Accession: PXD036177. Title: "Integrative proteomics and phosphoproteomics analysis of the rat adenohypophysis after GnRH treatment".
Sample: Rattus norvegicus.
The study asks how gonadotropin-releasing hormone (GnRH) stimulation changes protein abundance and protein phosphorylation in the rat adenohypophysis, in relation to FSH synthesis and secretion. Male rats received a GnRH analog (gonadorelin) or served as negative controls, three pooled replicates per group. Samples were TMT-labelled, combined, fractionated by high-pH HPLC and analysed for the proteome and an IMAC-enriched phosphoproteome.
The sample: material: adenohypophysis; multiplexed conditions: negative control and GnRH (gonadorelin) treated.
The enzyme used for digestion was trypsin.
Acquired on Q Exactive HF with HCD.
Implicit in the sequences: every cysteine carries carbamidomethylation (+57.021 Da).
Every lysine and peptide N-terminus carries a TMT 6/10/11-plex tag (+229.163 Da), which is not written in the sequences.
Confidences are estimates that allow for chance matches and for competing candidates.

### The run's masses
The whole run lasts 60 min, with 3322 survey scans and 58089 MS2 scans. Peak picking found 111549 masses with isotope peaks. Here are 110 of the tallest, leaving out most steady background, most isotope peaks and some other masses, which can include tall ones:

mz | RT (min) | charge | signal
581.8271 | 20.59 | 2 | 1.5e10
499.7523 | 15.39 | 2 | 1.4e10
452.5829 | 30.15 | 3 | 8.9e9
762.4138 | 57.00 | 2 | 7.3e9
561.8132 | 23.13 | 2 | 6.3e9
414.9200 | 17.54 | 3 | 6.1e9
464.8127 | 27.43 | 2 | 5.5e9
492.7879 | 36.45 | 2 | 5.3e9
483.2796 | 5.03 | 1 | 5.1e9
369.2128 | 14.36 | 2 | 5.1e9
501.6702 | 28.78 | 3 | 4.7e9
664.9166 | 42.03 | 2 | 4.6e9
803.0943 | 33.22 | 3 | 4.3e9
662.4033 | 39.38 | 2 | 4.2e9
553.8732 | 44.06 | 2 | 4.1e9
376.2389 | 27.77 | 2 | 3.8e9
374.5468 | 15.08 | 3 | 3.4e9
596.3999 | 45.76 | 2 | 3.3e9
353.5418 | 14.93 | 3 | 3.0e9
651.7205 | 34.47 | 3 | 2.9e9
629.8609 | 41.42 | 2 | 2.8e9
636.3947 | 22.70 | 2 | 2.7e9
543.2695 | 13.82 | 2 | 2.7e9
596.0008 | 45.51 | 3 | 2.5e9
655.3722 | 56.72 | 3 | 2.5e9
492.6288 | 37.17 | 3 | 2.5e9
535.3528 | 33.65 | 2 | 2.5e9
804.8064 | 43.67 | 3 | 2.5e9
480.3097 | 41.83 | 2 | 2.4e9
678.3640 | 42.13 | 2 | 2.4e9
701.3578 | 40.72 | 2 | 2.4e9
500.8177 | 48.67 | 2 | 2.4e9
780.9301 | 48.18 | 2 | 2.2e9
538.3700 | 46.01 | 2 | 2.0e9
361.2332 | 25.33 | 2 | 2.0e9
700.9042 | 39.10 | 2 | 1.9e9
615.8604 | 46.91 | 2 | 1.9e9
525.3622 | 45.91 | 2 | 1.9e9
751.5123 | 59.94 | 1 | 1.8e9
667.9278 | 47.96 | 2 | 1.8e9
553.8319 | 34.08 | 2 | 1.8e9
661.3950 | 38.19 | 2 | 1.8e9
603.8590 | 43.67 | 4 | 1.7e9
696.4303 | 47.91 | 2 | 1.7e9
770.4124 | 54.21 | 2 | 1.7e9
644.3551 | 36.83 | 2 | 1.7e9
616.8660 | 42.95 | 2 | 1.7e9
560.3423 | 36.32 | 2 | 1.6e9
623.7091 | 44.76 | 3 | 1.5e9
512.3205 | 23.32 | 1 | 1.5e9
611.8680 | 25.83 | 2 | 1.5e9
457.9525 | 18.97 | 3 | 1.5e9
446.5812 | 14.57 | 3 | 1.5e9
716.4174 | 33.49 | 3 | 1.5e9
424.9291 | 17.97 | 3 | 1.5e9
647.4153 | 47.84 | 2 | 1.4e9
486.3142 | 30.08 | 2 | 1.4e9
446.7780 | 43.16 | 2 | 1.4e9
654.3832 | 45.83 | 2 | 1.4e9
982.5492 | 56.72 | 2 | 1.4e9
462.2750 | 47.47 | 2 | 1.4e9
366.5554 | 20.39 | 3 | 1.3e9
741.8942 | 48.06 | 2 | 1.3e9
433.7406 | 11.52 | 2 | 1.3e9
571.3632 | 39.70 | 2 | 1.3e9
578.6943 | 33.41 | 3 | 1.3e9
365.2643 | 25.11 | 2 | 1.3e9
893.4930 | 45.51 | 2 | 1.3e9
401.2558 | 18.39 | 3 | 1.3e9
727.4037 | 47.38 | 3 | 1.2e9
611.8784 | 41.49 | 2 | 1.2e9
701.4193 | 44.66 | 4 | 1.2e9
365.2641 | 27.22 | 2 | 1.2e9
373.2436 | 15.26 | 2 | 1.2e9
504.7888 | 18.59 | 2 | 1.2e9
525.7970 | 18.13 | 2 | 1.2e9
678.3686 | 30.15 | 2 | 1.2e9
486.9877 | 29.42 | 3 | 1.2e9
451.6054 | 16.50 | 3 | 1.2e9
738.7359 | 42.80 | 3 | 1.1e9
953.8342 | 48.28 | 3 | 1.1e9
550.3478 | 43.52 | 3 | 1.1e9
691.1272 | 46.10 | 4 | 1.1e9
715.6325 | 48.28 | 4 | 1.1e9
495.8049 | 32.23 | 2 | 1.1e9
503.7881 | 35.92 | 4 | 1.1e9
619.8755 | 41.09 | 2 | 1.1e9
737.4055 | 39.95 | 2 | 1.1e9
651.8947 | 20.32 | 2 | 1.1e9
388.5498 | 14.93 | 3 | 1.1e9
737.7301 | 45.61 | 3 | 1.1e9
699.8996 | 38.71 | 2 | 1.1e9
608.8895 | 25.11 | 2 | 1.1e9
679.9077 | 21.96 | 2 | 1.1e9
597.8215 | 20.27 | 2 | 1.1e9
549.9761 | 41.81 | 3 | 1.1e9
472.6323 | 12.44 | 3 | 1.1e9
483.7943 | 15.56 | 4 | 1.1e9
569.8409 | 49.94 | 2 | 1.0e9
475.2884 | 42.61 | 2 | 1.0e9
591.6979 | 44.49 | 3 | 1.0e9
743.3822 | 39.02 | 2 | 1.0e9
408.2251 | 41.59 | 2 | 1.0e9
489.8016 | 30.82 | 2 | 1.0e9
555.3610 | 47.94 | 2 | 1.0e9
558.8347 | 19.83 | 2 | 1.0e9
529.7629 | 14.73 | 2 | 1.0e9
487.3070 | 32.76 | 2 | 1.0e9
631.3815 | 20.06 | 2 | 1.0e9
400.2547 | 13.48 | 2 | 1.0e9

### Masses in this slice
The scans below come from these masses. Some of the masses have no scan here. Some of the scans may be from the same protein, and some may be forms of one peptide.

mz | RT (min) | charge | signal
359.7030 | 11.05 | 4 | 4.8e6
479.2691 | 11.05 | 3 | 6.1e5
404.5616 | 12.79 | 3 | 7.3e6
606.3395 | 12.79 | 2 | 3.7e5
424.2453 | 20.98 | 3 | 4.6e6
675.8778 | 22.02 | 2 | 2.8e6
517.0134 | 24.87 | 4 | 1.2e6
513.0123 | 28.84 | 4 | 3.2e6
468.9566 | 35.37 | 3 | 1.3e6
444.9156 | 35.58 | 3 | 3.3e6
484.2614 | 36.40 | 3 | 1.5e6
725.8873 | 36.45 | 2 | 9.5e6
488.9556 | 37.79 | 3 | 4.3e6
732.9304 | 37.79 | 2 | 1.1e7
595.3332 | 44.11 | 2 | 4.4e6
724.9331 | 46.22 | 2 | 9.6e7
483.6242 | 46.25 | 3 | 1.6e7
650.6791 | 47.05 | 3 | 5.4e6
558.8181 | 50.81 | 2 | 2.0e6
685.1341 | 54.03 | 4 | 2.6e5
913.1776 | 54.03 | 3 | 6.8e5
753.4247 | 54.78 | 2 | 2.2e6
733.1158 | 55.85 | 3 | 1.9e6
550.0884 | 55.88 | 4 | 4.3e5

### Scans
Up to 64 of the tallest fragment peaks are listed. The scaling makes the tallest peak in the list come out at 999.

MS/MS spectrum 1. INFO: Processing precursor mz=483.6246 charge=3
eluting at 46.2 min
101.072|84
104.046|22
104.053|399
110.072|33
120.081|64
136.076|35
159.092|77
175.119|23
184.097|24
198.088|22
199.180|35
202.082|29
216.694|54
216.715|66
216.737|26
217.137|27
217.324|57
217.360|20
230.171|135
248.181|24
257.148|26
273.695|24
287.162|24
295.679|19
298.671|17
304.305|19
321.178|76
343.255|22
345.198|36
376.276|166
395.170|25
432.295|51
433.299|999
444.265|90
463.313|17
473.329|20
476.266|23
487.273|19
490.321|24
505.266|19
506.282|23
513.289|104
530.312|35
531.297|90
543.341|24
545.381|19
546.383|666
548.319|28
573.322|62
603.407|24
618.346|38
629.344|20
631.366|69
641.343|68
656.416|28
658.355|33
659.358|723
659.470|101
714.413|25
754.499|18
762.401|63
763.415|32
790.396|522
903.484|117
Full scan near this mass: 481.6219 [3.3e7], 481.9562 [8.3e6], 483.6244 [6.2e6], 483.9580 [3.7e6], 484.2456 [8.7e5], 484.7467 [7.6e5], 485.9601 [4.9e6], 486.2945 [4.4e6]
Suggested sequence: DVSQMLLGK, probability 99%
Assignments:
y1 376.28
y2 433.30
y3 546.38
y3^2 273.70
y4 659.47
b1 345.20
b2 444.27
b3 531.30
b4 659.36
b5 790.40
b6 903.48
b3-18 513.29
b4-18 641.34
a4 631.37
a5 762.40
Imm-Q 101.07
Imm-M 104.05
tag ion 230.17

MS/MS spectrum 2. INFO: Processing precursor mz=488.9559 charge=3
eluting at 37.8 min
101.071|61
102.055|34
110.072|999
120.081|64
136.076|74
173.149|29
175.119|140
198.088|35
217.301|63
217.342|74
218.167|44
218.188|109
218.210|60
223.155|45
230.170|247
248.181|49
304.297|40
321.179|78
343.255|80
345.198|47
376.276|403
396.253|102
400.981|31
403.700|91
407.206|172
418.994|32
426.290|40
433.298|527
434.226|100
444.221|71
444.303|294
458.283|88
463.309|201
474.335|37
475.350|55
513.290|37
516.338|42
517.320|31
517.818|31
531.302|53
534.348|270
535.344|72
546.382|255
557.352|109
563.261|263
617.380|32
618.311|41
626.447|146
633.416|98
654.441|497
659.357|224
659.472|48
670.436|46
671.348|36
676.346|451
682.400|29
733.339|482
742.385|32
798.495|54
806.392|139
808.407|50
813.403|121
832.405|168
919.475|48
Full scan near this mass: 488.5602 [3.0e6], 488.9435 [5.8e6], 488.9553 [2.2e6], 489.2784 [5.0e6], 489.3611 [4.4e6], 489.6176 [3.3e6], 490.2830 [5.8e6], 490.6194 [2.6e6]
Against scan 1, the neutral mass is about 15.99 Da heavier. Recurring here: that scan's b1, b3, b4, y1, y2, y3 and y4. Shifted by that mass: that scan's b5 to 806.39, b6 to 919.48.
Suggested sequence: DVSQM[Oxidation]LLGK, probability 99%
Assignments:
y1 376.28
y2 433.30
y3 546.38
y4 659.47
b1 345.20
b3 531.30
b4 659.36
b5 806.39
b6 919.48
b3-18 513.29
Imm-Q 101.07
tag ion 230.17

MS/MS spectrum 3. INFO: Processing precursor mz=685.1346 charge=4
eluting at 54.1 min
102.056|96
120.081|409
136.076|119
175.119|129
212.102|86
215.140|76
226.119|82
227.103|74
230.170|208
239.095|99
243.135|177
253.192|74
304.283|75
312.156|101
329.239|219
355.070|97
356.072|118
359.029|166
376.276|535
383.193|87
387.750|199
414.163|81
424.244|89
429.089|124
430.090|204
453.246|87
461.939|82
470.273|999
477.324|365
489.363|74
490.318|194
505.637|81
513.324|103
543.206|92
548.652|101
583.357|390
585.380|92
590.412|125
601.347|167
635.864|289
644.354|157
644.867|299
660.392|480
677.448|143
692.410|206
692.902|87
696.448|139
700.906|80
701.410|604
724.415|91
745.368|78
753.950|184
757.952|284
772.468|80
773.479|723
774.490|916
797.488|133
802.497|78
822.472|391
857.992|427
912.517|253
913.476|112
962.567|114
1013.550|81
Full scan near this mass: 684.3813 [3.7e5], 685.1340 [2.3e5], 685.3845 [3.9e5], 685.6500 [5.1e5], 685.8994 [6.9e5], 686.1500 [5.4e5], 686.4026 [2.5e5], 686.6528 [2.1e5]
Suggested sequence: VPSFLPNSDEFSLLSTPSITK, probability 99%
Assignments:
y1 376.28
y2 477.32
y3 590.41
y5 774.49
y5^2 387.75
y7 962.57
b1 329.24
b3 513.32
b4 660.39
b5 773.48
internal PNSD 414.16
internal PNSDE 543.21
Imm-E 102.06
Imm-F 120.08
tag ion 230.17

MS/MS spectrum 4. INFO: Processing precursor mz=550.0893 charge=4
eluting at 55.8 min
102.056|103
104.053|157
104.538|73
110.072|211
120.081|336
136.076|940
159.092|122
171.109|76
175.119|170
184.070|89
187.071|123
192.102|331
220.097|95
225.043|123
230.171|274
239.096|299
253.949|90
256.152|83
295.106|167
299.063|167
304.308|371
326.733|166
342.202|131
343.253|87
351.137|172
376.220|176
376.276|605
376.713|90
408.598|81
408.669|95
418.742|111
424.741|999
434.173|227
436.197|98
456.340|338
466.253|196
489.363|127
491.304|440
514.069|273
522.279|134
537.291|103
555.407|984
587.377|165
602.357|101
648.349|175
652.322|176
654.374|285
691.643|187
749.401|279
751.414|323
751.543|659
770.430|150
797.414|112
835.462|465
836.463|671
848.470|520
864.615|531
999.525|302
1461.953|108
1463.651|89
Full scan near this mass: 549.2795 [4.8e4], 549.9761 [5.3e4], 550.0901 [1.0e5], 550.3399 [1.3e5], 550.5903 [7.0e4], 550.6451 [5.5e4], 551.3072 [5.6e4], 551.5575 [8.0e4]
Suggested sequence: LIVPVLLDASVPPYDK, probability 99%
Assignments:
y1 376.28
y2 491.30
y3 654.37
y4 751.41
y4^2 376.22
y5 848.47
y5^2 424.74
b1 343.25
b2 456.34
b3 555.41
b6 864.62
internal DA 187.07
internal LLD 342.20
Imm-Y 136.08
tag ion 230.17

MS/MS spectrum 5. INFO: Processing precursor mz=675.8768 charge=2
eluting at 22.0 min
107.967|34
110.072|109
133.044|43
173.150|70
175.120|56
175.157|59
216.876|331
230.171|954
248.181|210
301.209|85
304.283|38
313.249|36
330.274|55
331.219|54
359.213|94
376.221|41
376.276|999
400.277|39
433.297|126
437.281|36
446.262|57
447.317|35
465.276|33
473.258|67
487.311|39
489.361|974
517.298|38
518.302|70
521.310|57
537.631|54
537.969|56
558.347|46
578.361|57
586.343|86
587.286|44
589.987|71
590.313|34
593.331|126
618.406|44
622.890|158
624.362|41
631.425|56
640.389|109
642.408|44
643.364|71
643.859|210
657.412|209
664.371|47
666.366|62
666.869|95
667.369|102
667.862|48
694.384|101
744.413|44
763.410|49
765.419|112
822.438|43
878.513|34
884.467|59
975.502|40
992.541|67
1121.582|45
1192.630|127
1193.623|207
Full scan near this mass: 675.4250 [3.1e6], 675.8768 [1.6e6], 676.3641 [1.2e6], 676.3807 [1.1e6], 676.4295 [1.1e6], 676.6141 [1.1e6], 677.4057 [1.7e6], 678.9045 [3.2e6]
Suggested sequence: ENLASCAK, probability 99%
Assignments:
y1 376.28
y2 447.32
y4 694.38
y5 765.42
y6 878.51
y7 992.54
b1 359.21
b2 473.26
b3 586.34
b5 744.41
y3-17 590.31
y7-17 975.50
a1 331.22
a3 558.35
prec-18^2 666.87
prec-17^2 667.37
Imm-C(cam) 133.04
tag ion 230.17

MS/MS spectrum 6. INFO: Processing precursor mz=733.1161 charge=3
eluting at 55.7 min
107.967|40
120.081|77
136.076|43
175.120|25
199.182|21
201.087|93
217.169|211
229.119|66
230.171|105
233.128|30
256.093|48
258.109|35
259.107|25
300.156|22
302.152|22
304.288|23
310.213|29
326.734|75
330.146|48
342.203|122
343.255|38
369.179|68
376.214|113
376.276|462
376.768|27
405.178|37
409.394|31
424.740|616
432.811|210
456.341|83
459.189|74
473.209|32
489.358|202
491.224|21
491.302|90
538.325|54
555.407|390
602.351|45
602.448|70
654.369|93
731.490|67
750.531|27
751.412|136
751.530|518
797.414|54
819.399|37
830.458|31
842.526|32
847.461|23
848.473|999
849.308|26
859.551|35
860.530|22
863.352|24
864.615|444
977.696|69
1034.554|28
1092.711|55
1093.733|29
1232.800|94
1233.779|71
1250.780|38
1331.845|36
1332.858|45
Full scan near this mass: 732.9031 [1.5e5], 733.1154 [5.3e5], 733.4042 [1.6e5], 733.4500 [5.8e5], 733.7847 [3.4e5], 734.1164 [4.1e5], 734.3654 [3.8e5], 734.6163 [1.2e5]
The same neutral mass as scan 4, in a different charge state and at about the same time. Recurring here: that scan's b6, y1, y2, y3, y4, y4^2, y5 and y5^2.
Suggested sequence: LIVPVLLDASVPPYDK, probability 99%
Assignments:
y1 376.28
y2 491.30
y3 654.37
y4 751.41
y4^2 376.21
y5 848.47
y5^2 424.74
b1 343.26
b2 456.34
b3 555.41
b5 751.53
b6 864.62
b7 977.70
b8 1092.71
b10 1250.78
y5-18 830.46
b11-18 1331.85
internal LD 229.12
internal LDA 300.16
internal IVP 310.21
internal LLD 342.20
internal PVLLD 538.33
Imm-Y 136.08
tag ion 230.17
b11-18 13C 1332.86

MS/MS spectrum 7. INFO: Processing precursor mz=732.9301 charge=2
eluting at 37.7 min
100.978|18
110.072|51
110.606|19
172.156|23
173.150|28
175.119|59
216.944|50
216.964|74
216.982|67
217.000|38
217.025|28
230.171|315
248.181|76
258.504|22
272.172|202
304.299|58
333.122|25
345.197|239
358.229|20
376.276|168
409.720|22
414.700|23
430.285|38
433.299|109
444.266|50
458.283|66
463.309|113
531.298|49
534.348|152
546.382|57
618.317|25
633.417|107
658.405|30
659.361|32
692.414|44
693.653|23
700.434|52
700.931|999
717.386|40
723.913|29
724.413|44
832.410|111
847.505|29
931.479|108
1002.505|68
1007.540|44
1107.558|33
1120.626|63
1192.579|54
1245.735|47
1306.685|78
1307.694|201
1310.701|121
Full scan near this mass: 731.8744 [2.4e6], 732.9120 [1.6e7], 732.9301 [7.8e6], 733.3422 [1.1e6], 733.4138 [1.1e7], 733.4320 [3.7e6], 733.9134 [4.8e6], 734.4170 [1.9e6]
The same neutral mass as scan 2, in a different charge state and at about the same time. Recurring here: scan 2's b1, b3, b4, y1, y2 and y3.
Suggested sequence: DVSQM[Oxidation]LLGK, probability 99%
Assignments:
y1 376.28
y2 433.30
y3 546.38
b1 345.20
b2 444.27
b3 531.30
b4 659.36
prec-64^2 700.93
prec-17^2 724.41
tag ion 230.17

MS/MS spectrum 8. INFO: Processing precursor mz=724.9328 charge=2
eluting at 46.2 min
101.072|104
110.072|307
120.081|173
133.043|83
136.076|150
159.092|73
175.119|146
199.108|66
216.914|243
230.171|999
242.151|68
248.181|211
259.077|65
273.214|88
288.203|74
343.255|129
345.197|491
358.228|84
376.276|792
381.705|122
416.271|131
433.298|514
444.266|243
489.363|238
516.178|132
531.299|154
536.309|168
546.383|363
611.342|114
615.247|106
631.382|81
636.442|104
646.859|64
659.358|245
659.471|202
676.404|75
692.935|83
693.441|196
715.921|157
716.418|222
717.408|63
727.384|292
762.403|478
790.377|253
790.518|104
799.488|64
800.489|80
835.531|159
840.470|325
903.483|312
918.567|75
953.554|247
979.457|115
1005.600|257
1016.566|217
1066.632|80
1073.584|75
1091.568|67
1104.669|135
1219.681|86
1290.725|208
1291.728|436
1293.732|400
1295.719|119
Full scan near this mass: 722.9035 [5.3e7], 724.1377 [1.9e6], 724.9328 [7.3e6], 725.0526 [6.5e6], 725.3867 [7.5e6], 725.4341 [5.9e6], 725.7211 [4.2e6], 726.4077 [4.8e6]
Same neutral mass as scan 1, at another charge and at about the same time. The peaks in common include that scan's b2, b3, b4, b6, y1, y2, y3 and y4.
Suggested sequence: DVSQMLLGK, probability 99%
Assignments:
y1 376.28
y2 433.30
y3 546.38
y4 659.47
y6 918.57
y7 1005.60
y8 1104.67
b1 345.20
b2 444.27
b3 531.30
b4 659.36
b6 903.48
b7 1016.57
b8 1073.58
a2 416.27
prec-18^2 715.92
prec-17^2 716.42
Imm-Q 101.07
tag ion 230.17

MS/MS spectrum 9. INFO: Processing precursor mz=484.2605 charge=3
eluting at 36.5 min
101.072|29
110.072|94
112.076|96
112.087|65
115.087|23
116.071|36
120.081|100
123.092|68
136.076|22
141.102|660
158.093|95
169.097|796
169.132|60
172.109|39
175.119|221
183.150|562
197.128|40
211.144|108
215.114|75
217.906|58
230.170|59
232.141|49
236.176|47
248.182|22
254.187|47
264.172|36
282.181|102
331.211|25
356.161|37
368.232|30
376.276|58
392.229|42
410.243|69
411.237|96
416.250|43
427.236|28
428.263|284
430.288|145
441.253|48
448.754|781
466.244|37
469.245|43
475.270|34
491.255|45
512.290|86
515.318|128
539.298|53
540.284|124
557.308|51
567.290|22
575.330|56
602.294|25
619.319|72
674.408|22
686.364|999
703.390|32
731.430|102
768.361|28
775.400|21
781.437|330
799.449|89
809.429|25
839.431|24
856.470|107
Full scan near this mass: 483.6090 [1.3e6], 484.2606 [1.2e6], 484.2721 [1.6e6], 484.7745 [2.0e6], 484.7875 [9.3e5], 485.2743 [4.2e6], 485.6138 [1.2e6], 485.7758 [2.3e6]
Suggested sequence: WVPAGGSTGFSR, probability 90%
Assignments:
y1 175.12
y4 466.24
y5 567.29
y8 768.36
b1 416.25
b2 515.32
y1-17 158.09
Imm-R-17 112.09
Imm-F 120.08
tag ion 230.17
Looks chimeric with: SLPFGVQSTQR (3+), giving b2 430.29, y4 491.26, y5 619.32, b4 674.41, b5 731.43

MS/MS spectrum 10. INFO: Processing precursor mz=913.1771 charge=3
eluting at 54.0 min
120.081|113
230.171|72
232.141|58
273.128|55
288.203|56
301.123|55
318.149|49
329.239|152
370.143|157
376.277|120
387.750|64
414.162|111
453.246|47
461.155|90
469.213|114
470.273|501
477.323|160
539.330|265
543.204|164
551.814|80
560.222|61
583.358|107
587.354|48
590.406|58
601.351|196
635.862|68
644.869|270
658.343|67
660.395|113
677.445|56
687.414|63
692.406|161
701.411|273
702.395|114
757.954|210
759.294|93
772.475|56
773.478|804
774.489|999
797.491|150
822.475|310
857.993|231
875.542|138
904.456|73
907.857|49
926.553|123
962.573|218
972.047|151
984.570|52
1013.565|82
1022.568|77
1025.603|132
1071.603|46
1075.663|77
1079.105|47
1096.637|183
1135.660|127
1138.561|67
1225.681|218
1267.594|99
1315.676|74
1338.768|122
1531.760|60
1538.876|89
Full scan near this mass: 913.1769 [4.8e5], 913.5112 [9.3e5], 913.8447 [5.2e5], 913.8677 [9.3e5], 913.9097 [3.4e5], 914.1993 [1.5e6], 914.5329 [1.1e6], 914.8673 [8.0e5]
The same neutral mass as scan 3, in a different charge state and at about the same time. Recurring here: that scan's b4, b5, y1, y2, y3, y5, y5^2 and y7.
Suggested sequence: VPSFLPNSDEFSLLSTPSITK, probability 99%
Assignments:
y1 376.28
y2 477.32
y3 590.41
y4 677.45
y5 774.49
y5^2 387.75
y6 875.54
y7 962.57
y8 1075.66
b1 329.24
b4 660.40
b5 773.48
b7 984.57
b8 1071.60
b10 1315.68
b12-18 1531.76
internal PNSD 414.16
internal PNSDE 543.20
Imm-F 120.08
tag ion 230.17

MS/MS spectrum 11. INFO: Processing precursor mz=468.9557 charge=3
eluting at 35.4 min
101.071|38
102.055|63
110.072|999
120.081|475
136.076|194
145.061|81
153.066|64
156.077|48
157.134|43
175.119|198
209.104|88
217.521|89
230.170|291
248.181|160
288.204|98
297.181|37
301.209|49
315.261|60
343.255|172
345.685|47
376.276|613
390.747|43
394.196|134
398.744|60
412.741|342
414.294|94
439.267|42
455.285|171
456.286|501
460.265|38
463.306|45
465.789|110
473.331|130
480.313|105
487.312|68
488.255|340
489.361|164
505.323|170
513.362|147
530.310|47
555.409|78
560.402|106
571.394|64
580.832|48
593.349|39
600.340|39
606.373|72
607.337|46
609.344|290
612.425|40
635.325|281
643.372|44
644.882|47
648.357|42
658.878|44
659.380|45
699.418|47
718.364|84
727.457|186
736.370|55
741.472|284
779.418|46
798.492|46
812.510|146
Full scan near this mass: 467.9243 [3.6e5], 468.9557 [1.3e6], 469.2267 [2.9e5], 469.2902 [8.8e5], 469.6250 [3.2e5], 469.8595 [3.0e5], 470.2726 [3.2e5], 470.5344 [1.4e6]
Suggested sequence: ALVLDAHPALR, probability 99%
Assignments:
y1 175.12
y2 288.20
y5 593.35
y5^2 297.18
y7 779.42
b1 301.21
b2 414.29
b3 513.36
b5 741.47
b6 812.51
y4-17 439.27
Imm-H 110.07
tag ion 230.17

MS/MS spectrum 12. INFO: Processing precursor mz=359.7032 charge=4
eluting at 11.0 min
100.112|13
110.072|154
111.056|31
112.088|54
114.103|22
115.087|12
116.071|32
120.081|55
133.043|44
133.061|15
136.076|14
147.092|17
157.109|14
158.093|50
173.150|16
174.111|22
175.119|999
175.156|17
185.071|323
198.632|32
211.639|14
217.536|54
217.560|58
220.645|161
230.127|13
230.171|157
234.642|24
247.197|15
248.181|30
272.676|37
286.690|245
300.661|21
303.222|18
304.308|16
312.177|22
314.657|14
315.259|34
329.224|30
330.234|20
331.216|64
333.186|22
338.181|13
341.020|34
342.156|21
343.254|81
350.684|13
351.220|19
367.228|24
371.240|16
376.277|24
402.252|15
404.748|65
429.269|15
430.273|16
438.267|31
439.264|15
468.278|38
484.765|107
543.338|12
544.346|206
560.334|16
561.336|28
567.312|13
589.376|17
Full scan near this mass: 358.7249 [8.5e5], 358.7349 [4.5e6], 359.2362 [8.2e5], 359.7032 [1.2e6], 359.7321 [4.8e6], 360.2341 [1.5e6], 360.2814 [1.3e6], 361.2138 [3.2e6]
Suggested sequence: THCFKER, probability 90%
Assignments:
y1 175.12
y4^2 404.75
y5^2 484.77
b1 331.22
b2 468.28
b2^2 234.64
b3^2 314.66
y1-18 157.11
y1-17 158.09
a1 303.22
Imm-H 110.07
Imm-R-17 112.09
Imm-F 120.08
Imm-C(cam) 133.04
tag ion 230.17

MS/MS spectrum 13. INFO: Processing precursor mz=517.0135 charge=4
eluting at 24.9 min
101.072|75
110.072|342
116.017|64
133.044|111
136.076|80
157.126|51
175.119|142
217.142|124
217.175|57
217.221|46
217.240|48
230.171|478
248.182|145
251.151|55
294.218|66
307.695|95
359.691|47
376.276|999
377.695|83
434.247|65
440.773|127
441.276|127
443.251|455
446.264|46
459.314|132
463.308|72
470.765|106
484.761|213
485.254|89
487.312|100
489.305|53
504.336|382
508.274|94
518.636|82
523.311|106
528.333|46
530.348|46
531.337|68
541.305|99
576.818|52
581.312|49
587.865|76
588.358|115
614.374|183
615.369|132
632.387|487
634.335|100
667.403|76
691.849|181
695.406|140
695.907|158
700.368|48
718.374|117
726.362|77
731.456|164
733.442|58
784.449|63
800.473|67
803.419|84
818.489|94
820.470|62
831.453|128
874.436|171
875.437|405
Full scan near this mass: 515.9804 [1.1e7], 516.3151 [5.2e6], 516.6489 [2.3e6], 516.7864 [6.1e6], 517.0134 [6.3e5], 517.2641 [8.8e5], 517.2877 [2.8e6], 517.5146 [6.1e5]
Suggested sequence: YSTHLHLADDCM[Oxidation]K, probability 99%
Assignments:
y1 376.28
y2 523.31
b3 581.31
b4 718.37
b4^2 359.69
b5 831.45
b6^2 484.76
b7^2 541.31
b8^2 576.82
b9^2 634.34
b10^2 691.85
y2-64 459.31
b4-18 700.37
Imm-H 110.07
Imm-C(cam) 133.04
Imm-Y 136.08
tag ion 230.17

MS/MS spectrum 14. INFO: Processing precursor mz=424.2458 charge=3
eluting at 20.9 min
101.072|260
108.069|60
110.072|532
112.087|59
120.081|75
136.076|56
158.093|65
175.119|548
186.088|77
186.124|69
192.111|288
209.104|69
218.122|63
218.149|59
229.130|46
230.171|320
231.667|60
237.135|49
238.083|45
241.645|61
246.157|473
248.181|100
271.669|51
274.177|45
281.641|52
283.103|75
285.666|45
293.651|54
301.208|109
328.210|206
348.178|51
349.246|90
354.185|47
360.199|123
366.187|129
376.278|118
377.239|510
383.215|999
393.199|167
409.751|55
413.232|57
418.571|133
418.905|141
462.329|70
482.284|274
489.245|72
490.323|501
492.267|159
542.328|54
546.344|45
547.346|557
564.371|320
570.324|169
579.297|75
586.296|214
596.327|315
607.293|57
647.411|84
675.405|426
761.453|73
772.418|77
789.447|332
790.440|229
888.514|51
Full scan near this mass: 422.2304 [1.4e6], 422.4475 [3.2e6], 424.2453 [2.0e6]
Suggested sequence: FLGQNVHAR, probability 99%
Assignments:
y1 175.12
y2 246.16
y3 383.22
y3^2 192.11
y4 482.28
y4^2 241.65
y5 596.33
b1 377.24
b2 490.32
b3 547.35
b4 675.41
b5 789.45
b6 888.51
y1-17 158.09
y2-17 229.13
y3-17 366.19
y5-17 579.30
y6-17^2 354.19
b5-17 772.42
a1 349.25
a2 462.33
a4 647.41
a5 761.45
prec-17^3 418.57
internal GQ 186.09
internal HA 209.10
internal VH 237.14
Imm-Q 101.07
Imm-H 110.07
Imm-R-17 112.09
Imm-F 120.08
tag ion 230.17
prec-17^3 13C 418.91

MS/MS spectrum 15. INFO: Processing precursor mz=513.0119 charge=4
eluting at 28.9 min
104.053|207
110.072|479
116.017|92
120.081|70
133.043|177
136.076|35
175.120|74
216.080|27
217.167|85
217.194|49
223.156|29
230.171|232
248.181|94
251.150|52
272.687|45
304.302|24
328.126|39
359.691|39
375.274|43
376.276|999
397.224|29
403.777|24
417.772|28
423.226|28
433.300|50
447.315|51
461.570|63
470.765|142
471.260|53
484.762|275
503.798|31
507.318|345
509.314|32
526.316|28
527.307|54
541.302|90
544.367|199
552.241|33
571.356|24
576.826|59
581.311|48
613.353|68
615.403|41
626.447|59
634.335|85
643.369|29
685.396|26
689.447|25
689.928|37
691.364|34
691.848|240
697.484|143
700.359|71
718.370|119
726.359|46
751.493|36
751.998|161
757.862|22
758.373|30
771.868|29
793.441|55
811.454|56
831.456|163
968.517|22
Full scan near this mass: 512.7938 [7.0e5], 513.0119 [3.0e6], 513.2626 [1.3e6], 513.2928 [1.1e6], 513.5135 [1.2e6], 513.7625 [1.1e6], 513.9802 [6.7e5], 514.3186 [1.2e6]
Relative to scan 13, the neutral mass is about 16.01 Da lighter. Recurring here: scan 13's b4^2, b5, b6^2, b7^2, b8^2, b9^2, b10^2 and y1.
Suggested sequence: YSTHLHLADDCMK, probability 99%
Assignments:
y1 376.28
y2 507.32
b3 581.31
b4 718.37
b4^2 359.69
b5 831.46
b6 968.52
b6^2 484.76
b7^2 541.30
b8^2 576.83
b9^2 634.34
b9^3 423.23
b10^2 691.85
b10^3 461.57
b11^2 771.87
y10-17^2 726.36
b4-18 700.36
internal HL-28 223.16
internal HL 251.15
Imm-M 104.05
Imm-H 110.07
Imm-C(cam) 133.04
Imm-Y 136.08
tag ion 230.17
Looks chimeric with: APQSPTLAPAK (3+), giving y2 447.32, b3 526.32, y3 544.37, b4 613.35, y4 615.40, b6 811.45

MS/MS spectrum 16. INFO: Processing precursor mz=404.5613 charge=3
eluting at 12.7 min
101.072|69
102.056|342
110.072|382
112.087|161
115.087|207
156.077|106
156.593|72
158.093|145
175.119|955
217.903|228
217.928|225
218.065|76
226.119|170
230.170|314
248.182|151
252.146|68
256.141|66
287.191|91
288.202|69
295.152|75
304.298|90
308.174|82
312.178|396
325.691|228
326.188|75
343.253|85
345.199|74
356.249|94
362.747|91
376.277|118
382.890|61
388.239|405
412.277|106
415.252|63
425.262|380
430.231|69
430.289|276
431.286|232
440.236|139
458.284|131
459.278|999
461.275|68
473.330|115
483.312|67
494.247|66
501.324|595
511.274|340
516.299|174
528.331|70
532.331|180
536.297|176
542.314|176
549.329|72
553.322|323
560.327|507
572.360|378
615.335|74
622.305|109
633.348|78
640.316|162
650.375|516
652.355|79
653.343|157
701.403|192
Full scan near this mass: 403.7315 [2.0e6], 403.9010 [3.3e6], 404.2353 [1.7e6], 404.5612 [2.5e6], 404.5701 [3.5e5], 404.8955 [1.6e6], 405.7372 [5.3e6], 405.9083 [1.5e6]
Suggested sequence: LSAAEAQHR, probability 99%
Assignments:
y1 175.12
y2 312.18
y2^2 156.59
y3 440.24
y4 511.27
y4^2 256.14
y5 640.32
b1 343.25
b2 430.29
b3 501.32
b4 572.36
b5 701.40
y1-17 158.09
y2-17 295.15
y4-17 494.25
y5-18 622.31
b2-18 412.28
b3-18 483.31
a3 473.33
Imm-Q 101.07
Imm-E 102.06
Imm-H 110.07
Imm-R-17 112.09
tag ion 230.17

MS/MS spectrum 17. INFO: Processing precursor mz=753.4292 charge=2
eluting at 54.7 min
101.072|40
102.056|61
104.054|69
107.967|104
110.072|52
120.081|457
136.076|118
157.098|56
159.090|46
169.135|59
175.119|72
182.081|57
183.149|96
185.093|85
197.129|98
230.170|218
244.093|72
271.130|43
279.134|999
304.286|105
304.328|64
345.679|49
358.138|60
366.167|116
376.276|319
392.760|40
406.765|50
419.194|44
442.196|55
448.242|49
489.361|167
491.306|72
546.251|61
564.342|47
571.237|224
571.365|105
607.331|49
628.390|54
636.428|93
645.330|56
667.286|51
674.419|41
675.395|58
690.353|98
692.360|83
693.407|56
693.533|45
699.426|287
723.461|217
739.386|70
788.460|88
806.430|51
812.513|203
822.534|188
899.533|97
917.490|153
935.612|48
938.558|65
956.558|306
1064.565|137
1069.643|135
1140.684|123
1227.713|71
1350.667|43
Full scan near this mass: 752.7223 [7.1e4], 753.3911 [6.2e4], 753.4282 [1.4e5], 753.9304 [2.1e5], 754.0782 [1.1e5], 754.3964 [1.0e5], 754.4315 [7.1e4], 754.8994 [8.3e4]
Suggested sequence: DLLGAISGIASPY, probability 99%
Assignments:
y1 182.08
y2 279.13
y3 366.17
b3 571.37
b4 628.39
b5 699.43
b6 812.51
b7 899.53
b8 956.56
b9 1069.64
b10 1140.68
b11 1227.71
y4-18 419.19
y10-18 917.49
b8-18 938.56
Imm-Y 136.08
tag ion 230.17

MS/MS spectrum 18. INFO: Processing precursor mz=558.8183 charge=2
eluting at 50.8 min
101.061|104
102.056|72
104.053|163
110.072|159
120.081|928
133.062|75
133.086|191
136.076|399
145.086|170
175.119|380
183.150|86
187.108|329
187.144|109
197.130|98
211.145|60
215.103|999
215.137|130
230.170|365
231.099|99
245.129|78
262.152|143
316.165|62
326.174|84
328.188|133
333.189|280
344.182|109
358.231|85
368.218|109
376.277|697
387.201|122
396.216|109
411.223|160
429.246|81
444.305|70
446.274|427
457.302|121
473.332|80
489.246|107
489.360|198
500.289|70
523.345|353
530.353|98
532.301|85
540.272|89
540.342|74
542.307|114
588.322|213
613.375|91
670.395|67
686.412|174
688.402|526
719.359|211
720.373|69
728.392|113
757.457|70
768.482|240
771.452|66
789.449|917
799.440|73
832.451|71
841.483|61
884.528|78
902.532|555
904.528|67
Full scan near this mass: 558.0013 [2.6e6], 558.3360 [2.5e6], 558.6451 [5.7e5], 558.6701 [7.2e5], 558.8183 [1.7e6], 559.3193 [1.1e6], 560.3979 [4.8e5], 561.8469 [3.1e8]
Suggested sequence: not identified

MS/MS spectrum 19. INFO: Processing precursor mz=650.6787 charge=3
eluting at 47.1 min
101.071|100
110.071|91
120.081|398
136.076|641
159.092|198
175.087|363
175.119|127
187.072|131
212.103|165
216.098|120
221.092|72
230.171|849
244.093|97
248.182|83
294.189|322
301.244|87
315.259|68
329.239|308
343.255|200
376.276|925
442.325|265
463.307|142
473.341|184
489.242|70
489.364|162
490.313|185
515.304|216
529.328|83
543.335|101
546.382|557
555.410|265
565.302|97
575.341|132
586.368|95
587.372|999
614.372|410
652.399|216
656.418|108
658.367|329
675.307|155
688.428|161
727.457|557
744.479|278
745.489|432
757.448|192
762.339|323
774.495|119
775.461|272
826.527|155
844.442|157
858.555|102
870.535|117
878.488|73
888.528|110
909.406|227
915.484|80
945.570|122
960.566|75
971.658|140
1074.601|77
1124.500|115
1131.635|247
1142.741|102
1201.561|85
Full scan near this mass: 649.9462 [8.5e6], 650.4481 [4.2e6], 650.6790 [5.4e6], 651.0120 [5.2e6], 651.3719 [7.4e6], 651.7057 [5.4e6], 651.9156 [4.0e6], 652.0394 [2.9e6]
Suggested sequence: IGDVLVSQFSGENAER, probability 99%
Assignments:
y1 175.12
y4 489.24
y6 675.31
y7 762.34
y8 909.41
y10 1124.50
b1 343.26
b3 515.30
b4 614.37
b5 727.46
b6 826.53
a1 315.26
Imm-Q 101.07
Imm-F 120.08
tag ion 230.17

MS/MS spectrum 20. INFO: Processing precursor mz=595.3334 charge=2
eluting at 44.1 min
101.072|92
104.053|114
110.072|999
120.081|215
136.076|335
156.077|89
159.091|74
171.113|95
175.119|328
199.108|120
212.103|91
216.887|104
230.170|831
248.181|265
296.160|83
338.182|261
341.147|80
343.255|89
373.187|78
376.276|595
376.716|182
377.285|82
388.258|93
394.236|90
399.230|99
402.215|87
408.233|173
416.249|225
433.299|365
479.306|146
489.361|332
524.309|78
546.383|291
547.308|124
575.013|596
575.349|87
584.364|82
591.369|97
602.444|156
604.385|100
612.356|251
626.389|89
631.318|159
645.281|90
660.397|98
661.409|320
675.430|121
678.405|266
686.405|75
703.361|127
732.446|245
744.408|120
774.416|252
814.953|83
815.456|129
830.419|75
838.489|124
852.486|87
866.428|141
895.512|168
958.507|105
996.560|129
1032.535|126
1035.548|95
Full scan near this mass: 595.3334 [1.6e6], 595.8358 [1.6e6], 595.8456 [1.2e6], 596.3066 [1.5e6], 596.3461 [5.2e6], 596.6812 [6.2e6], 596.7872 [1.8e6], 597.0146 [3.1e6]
Suggested sequence: WPLPEYR, probability 90%
Assignments:
y1 175.12
y2 338.18
y6 774.42
b1 416.25
b3 626.39
b5 852.49
a1 388.26
Imm-Y 136.08
Imm-W 159.09
tag ion 230.17

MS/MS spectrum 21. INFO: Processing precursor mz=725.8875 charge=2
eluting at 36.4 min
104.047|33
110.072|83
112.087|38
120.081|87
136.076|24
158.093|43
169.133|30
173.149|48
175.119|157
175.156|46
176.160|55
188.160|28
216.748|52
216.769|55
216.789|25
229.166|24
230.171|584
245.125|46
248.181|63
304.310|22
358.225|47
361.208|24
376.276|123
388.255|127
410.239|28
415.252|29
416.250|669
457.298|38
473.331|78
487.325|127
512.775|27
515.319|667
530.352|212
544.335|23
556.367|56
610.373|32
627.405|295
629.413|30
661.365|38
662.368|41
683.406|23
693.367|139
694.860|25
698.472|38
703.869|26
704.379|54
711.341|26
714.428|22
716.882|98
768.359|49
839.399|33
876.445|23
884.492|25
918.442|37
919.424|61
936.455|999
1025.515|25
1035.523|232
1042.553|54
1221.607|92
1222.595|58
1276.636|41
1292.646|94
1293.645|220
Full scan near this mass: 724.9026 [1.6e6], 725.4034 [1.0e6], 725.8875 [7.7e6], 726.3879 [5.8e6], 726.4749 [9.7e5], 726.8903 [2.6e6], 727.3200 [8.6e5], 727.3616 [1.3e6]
The same neutral mass as scan 9, at another charge and at about the same time. Shared peaks include scan 9's b1, b2, y1 and y8.
Suggested sequence: WVPAGGSTGFSR, probability 99%
Assignments:
y1 175.12
y7 711.34
y8 768.36
y9 839.40
y10 936.46
y11 1035.52
b1 416.25
b2 515.32
b4 683.41
b7 884.49
b9 1042.55
y1-17 158.09
y2-17 245.13
y10-18 918.44
y10-17 919.42
a1 388.26
a2 487.33
prec-18^2 716.88
Imm-R-17 112.09
Imm-F 120.08
tag ion 230.17

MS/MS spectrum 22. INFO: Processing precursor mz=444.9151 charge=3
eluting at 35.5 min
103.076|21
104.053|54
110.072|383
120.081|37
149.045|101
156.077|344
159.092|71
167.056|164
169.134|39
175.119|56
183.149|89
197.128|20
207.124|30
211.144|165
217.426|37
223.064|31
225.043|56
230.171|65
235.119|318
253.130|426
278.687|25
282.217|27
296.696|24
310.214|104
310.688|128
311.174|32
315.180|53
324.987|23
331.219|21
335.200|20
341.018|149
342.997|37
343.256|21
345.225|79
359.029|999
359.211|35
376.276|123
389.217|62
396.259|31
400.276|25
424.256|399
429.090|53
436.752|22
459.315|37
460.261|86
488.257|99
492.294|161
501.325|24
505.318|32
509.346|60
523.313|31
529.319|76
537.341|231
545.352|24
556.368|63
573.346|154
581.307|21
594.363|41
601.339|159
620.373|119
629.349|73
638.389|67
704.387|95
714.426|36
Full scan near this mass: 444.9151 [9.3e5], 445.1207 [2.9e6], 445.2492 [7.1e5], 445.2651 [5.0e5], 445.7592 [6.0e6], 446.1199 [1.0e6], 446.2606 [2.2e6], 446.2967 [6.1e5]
Suggested sequence: ETLMHFAVR, probability 99%
Assignments:
y1 175.12
y3 345.23
y4 492.29
y5 629.35
y5^2 315.18
b1 359.21
b2 460.26
b3 573.35
b4 704.39
a1 331.22
a3 545.35
Imm-M 104.05
Imm-H 110.07
Imm-F 120.08
tag ion 230.17

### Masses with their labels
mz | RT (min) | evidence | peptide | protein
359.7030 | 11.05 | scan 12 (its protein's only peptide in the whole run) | THCFKER | Six6 (rests on one peptide)
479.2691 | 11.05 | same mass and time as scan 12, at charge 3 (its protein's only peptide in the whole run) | THCFKER | Six6 (rests on one peptide)
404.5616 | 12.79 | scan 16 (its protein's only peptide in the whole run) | LSAAEAQHR | Cd93 (rests on one peptide)
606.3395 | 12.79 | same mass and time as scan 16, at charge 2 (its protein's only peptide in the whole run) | LSAAEAQHR | Cd93 (rests on one peptide)
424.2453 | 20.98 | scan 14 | FLGQNVHAR | Inpp4a
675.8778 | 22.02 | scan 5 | ENLASCAK | Akap13
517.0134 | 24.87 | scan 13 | YSTHLHLADDCM[Oxidation]K | Stxbp2
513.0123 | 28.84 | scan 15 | YSTHLHLADDCMK | Stxbp2
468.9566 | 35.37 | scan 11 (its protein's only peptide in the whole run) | ALVLDAHPALR | Rnpepl1 (rests on one peptide)
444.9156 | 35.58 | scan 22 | ETLMHFAVR | Akap13
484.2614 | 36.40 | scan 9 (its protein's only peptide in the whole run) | WVPAGGSTGFSR | Enah (rests on one peptide)
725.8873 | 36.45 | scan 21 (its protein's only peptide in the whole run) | WVPAGGSTGFSR | Enah (rests on one peptide)
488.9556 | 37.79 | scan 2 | DVSQM[Oxidation]LLGK | Swi5
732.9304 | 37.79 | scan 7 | DVSQM[Oxidation]LLGK | Swi5
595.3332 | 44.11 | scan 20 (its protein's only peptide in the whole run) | WPLPEYR | Fbxw2 (rests on one peptide)
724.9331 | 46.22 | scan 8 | DVSQMLLGK | Swi5
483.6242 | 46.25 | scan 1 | DVSQMLLGK | Swi5
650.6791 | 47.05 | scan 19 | IGDVLVSQFSGENAER | Akap13
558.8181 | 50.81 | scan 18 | no label | -
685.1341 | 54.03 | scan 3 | VPSFLPNSDEFSLLSTPSITK | Akap13
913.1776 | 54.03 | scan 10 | VPSFLPNSDEFSLLSTPSITK | Akap13
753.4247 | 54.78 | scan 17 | DLLGAISGIASPY | Dock9
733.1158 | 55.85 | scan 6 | LIVPVLLDASVPPYDK | Stxbp2
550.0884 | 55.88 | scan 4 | LIVPVLLDASVPPYDK | Stxbp2

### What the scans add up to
- Scans 3, 5, 10, 19 and 22: 4 peptides of A-kinase anchor protein 13 (Akap13, F1M3G7). These scans cover residues 165-173, 1795-1802, 2039-2054 and 2645-2665 of its 2760 residues.
- Scans 4, 6, 13 and 15: 2 peptides of Syntaxin-binding protein 2 (Stxbp2, Q62753). These scans cover residues 343-355 and 388-403 of its 594 residues.